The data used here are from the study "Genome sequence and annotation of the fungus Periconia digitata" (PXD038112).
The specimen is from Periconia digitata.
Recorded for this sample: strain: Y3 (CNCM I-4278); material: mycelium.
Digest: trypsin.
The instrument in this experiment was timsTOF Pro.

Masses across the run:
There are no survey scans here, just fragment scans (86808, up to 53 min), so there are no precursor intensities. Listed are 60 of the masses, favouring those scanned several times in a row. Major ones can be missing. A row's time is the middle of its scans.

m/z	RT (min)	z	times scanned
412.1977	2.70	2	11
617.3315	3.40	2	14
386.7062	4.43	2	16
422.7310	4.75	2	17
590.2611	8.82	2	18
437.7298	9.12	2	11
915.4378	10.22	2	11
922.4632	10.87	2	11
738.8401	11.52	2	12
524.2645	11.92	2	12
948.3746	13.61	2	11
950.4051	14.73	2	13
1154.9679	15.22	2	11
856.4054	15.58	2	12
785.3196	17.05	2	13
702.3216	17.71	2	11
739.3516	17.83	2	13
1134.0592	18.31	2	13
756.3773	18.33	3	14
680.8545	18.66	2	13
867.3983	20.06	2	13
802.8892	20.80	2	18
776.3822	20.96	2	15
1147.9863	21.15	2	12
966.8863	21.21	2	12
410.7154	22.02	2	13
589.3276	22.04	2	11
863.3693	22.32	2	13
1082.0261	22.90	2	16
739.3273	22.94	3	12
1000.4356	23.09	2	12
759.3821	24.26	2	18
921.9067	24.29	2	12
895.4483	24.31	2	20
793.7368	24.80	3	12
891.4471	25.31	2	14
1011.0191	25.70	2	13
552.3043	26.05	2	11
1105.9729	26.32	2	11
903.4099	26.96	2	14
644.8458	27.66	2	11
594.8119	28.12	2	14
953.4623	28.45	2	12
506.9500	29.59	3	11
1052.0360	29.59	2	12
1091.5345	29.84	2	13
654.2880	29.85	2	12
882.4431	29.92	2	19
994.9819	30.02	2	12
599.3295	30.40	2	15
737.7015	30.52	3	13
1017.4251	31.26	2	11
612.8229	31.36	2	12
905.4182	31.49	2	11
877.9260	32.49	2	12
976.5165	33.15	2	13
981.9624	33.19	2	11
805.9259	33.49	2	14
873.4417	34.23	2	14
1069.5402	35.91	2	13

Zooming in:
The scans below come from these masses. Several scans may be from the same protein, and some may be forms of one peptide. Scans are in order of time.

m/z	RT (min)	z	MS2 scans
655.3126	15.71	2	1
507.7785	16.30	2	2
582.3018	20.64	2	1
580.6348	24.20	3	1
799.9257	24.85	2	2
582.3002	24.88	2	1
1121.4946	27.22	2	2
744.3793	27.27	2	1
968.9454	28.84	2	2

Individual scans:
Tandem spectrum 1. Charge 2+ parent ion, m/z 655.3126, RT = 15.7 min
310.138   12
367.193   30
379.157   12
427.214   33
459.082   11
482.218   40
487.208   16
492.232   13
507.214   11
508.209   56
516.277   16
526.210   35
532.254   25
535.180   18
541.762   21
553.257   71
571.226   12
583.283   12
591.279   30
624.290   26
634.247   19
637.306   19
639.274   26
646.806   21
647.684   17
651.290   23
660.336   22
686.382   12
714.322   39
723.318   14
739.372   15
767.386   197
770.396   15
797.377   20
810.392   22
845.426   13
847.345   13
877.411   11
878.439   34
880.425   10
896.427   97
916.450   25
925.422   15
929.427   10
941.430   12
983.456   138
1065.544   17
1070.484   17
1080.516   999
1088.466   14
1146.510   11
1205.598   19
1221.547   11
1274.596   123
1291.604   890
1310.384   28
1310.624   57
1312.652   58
Possible identities: {"QTPSEITADYGK": 0.99}
Fragment matches: y3 = 367.193; y4 = 482.218; y5 = 553.257; y7 = 767.386; y8 = 896.427; y9 = 983.456; y9^2+ = 492.232; y10 = 1080.516; y11^2+ = 591.279; b3-NH3 = 310.138; b5-NH3 = 526.210; b8-H2O = 810.392; b9-H2O = 925.422; b10-H2O = 1088.466; internal PSEI = 427.214

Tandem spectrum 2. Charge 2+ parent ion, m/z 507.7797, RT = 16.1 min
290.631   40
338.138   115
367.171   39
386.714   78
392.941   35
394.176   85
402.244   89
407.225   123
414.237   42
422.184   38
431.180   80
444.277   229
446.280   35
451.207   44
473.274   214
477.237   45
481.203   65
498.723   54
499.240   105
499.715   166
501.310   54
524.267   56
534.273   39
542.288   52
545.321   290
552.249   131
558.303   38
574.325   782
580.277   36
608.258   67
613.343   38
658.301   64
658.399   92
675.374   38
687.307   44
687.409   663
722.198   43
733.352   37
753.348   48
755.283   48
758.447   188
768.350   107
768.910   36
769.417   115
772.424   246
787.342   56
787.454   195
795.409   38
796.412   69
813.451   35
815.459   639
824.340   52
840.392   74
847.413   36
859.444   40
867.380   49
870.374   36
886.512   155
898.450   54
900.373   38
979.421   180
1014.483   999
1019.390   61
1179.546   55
Possible identities: {"GAAGAITALNR": 0.99}
Fragment matches: y3 = 402.244; y4 = 473.274; y5 = 574.325; y6 = 687.409; y7 = 758.447; y8 = 815.459; y9 = 886.512; b7 = 542.288

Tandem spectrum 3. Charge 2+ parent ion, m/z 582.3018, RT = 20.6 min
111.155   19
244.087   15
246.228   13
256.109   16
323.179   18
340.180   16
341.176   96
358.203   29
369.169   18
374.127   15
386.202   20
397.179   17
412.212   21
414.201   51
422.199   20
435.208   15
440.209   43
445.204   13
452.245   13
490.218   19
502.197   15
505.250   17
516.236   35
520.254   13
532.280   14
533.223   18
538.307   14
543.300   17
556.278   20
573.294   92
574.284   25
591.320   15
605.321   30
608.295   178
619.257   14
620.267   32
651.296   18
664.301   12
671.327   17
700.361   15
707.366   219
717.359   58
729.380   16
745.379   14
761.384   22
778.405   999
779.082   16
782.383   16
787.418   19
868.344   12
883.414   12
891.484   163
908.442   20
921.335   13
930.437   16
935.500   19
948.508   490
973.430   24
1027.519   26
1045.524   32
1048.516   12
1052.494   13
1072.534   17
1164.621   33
Possible identities: {"TNGIAVNEFAK": 0.99}
Fragment matches: y5 = 608.295; y6 = 707.366; y7 = 778.405; y8 = 891.484; y9 = 948.508; b4 = 386.202; y7-NH3 = 761.384; y10-NH3 = 1045.524; b4-NH3 = 369.169; b5-NH3 = 440.209; a4 = 358.203; parent-H2O^2+ = 573.294

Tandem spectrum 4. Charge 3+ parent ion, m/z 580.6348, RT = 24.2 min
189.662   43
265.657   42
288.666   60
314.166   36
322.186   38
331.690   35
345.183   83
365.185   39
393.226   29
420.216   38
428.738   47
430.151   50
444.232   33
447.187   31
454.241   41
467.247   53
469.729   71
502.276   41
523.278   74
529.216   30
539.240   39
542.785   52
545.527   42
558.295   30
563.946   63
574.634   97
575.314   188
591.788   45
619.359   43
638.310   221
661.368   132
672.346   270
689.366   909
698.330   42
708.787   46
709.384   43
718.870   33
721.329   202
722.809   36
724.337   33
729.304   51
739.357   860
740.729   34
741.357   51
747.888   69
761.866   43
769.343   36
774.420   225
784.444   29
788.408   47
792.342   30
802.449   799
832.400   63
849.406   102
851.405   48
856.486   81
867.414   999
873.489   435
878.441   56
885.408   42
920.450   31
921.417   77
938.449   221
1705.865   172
Possible identities: {"QVHPINLAQTDFASAK": 0.90}
Fragment matches: y5 = 523.278; y6 = 638.310; y7 = 739.357; y8 = 867.414; y9 = 938.449; y9^2+ = 469.729; b6 = 689.366; b6^2+ = 345.183; b7 = 802.449; b8 = 873.489; y8-H2O = 849.406; y9-H2O = 920.450; y9-NH3 = 921.417; y14-H2O^2+ = 747.888; b4-H2O = 444.232; b5-NH3 = 558.295; b6-NH3 = 672.346; b7-H2O = 784.444; b8-NH3^2+ = 428.738; a6 = 661.368; parent-H2O^3+ = 574.634

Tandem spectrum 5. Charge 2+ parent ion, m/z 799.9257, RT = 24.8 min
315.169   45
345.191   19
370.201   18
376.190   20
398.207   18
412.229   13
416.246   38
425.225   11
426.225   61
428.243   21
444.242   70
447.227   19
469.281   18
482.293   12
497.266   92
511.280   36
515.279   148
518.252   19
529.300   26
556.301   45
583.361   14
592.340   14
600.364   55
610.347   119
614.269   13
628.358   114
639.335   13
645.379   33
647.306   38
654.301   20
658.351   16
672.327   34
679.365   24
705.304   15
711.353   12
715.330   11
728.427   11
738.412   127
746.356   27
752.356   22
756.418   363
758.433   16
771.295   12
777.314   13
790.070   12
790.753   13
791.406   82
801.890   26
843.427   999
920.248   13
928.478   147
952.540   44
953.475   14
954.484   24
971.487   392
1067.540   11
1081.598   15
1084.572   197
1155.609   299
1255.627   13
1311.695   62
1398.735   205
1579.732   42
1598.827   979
Possible identities: {"TVSGVALQPVEAASGGR": 0.99}
Fragment matches: y4 = 376.190; y5 = 447.227; y7 = 647.306; y9 = 843.427; y10 = 971.487; y11 = 1084.572; y12 = 1155.609; y14 = 1311.695; y15 = 1398.735; b5 = 444.242; b6 = 515.279; b7 = 628.358; b8 = 756.418; b10 = 952.540; b11 = 1081.598; y10-H2O = 953.475; y11-NH3 = 1067.540; b5-H2O = 426.225; b6-H2O = 497.266; b7-H2O = 610.347; b8-H2O = 738.412; a5 = 416.246; a7 = 600.364; a8 = 728.427; parent-NH3^2+ = 791.406

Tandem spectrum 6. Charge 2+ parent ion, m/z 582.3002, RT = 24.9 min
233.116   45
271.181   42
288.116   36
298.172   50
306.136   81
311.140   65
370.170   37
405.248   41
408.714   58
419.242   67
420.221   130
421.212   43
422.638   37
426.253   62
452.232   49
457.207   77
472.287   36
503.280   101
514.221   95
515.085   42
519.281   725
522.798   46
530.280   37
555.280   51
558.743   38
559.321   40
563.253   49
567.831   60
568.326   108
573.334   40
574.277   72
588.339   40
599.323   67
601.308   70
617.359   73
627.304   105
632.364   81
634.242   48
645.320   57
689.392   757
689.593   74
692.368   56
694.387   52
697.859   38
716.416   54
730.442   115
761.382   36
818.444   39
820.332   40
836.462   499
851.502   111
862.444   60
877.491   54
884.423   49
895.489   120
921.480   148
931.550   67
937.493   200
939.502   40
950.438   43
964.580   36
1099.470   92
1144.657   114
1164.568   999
Possible identities: {"EPTFGIVASSR": 0.99}
Fragment matches: y4 = 420.221; y5 = 519.281; y6 = 632.364; y7 = 689.392; y8 = 836.462; y9 = 937.493; b6 = 645.320; y8-H2O = 818.444; b4-H2O = 457.207; b5-H2O = 514.221; b6-H2O = 627.304

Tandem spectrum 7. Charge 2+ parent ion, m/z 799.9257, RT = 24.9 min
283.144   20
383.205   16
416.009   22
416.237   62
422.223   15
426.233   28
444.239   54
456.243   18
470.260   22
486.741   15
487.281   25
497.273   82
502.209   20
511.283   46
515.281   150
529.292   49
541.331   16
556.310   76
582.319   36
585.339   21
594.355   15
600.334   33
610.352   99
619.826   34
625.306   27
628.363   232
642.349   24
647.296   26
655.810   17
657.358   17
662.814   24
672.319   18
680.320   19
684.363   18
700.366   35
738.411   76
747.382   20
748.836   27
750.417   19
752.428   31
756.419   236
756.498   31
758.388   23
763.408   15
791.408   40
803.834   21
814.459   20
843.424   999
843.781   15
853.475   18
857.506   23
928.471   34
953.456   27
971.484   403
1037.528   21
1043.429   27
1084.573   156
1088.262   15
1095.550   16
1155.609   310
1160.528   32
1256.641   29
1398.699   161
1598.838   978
Same precursor as scan 5 and at about the same time. The peaks in common include that scan's b5, b6, b7, b8, y9, y10, y11 and y12.
Possible identities: {"TVSGVALQPVEAASGGR": 0.90}
Fragment matches: y9 = 843.424; y9^2+ = 422.223; y10 = 971.484; y11 = 1084.573; y12 = 1155.609; b5 = 444.239; b6 = 515.281; b7 = 628.363; b8 = 756.419; b9 = 853.475; b5-H2O = 426.233; b6-H2O = 497.273; b7-H2O = 610.352; b8-H2O = 738.411; parent-NH3^2+ = 791.408; parent = 1598.838

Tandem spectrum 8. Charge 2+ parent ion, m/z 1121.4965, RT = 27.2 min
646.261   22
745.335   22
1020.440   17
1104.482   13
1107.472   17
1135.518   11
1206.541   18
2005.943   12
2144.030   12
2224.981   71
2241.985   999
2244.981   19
Possible identities: {"GGEDSTVVYQVSGNDLEETDK": 0.90}
Fragment matches: y9 = 1020.440; y10 = 1107.472; y11 = 1206.541; b7 = 646.261; b8 = 745.335; b11 = 1135.518; parent = 2241.985

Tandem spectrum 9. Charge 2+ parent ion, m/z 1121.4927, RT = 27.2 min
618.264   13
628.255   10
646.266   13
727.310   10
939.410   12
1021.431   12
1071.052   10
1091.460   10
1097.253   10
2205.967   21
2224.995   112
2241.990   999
Possible identities: {"GGEDSTVVYQVSGNDLEETDK": 0.60, "anything else": 0.40}
Fragment matches: b7 = 646.266; b7-H2O = 628.255; parent = 2241.990

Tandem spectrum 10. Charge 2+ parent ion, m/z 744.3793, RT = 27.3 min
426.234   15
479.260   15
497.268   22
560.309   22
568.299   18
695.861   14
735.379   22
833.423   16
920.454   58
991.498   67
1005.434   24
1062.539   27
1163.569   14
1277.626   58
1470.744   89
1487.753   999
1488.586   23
Possible identities: {"PLNTAASC(+57.02)LTNLGR": 0.99}
Fragment matches: y5 = 560.309; y7 = 833.423; y8 = 920.454; y9 = 991.498; y10 = 1062.539; y11 = 1163.569; y12 = 1277.626; y13^2+ = 695.861; b4 = 426.234; b5 = 497.268; b6 = 568.299; b5-H2O = 479.260; parent-H2O^2+ = 735.379; parent = 1487.753

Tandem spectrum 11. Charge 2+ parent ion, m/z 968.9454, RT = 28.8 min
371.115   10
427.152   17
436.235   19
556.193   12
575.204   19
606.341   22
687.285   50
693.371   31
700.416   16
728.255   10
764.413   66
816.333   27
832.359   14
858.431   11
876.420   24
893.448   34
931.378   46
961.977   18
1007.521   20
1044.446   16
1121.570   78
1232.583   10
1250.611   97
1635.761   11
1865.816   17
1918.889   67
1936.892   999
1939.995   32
Possible identities: {"ANDSGEIEDLEASGLTSTK": 0.99}
Fragment matches: y4 = 436.235; y6 = 606.341; y7 = 693.371; y8 = 764.413; y9 = 893.448; y11 = 1121.570; y12 = 1250.611; y17^2+ = 876.420; b7 = 687.285; b8 = 816.333; b9 = 931.378; b10 = 1044.446; y12-H2O = 1232.583; b4-NH3 = 371.115; b5-H2O = 427.152; b6-H2O = 556.193; parent = 1936.892

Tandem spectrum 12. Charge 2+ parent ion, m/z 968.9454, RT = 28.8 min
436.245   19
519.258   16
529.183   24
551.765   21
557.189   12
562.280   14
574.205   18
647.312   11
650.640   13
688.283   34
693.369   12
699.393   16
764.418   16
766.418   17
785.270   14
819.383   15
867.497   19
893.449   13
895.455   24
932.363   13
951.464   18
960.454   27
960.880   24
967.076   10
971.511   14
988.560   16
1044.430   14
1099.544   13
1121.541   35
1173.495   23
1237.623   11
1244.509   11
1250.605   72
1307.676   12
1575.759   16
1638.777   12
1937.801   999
Same precursor as scan 11 and at about the same time. Recurring here: scan 11's b10, y4, y7, y8, y9 and y12.
Possible identities: {"ANDSGEIEDLEASGLTSTK": 0.90}
Fragment matches: y4 = 436.245; y7 = 693.369; y8 = 764.418; y9 = 893.449; y11 = 1121.541; y12 = 1250.605; b6 = 574.205; b10 = 1044.430; b11 = 1173.495; b12 = 1244.509; b6-NH3 = 557.189; parent-NH3^2+ = 960.454

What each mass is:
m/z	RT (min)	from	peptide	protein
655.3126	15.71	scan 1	QTPSEITADYGK	Protein CFT1 (A0A9W4U480)
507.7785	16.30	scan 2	GAAGAITALNR	Protein CFT1 (A0A9W4U480)
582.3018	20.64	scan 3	TNGIAVNEFAK	Protein CFT1 (A0A9W4U480)
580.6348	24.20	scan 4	QVHPINLAQTDFASAK	Protein CFT1 (A0A9W4U480)
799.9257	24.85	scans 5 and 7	TVSGVALQPVEAASGGR	Protein CFT1 (A0A9W4U480)
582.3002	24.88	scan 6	EPTFGIVASSR	Protein CFT1 (A0A9W4U480)
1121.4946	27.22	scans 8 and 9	GGEDSTVVYQVSGNDLEETDK	Protein CFT1 (A0A9W4U480)
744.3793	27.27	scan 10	PLNTAASC(+57.02)LTNLGR	Protein CFT1 (A0A9W4U480)
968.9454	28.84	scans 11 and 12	ANDSGEIEDLEASGLTSTK	Protein CFT1 (A0A9W4U480)

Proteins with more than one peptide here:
- Scans 1, 2, 3, 4, 5, 6, 7, 8, 10, 11 and 12: 9 peptides of Protein CFT1 (PDIGIT_LOCUS2140, A0A9W4U480). These scans cover residues 253-263, 334-344, 396-426, 544-570, 580-591, 615-635 and 714-732 of its 1401 residues. Scan 9 may belong here too.